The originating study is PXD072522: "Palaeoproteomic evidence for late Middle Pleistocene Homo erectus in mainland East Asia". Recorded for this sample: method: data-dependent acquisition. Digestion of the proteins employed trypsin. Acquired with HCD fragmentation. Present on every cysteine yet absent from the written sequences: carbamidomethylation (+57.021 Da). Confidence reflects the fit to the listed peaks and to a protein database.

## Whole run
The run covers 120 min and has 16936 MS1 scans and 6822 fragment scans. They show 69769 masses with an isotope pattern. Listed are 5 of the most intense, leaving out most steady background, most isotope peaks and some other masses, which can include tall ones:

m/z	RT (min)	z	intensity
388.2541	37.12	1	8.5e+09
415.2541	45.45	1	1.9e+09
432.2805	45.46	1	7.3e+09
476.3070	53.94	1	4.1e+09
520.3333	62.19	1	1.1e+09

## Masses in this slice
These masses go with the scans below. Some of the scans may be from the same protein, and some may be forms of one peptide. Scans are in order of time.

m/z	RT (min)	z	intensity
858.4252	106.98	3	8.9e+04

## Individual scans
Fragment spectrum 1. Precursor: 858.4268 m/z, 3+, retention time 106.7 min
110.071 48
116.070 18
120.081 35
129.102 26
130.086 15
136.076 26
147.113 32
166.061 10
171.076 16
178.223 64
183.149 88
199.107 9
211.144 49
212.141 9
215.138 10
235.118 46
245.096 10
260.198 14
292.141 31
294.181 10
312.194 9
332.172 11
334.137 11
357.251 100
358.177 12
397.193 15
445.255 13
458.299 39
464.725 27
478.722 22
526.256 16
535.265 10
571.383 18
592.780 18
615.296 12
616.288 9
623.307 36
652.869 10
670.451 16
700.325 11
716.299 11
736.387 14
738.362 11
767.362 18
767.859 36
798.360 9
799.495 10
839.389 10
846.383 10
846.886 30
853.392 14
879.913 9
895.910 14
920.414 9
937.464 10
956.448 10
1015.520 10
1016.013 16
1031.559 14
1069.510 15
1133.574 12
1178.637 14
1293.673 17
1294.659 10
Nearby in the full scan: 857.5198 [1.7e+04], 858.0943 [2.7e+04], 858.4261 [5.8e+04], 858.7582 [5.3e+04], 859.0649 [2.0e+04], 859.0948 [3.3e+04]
Fragment ions:
110.071 → immonium H
120.081 → immonium F
147.113 → y1
136.076 → immonium Y
129.102 → y1-H2O
1016.013 → y18-H2O^2
130.086 → y1-NH3
937.464 → y16-NH3^2
Candidate: GPGPGSASALQGFQYGKPHCSVLEK isolated at M+1 - 0.50; or another sequence or form - 0.50
Source protein: Protein Shroom3 (SHROOM3, Q8TF72, Homo sapiens), if the peptide is right

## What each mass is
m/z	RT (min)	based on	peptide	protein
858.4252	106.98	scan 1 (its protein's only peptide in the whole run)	GPGPGSASALQGFQYGKPHCSVLEK isolated at M+1 (only a guess)	SHROOM3, if the peptide is right (rests on one peptide)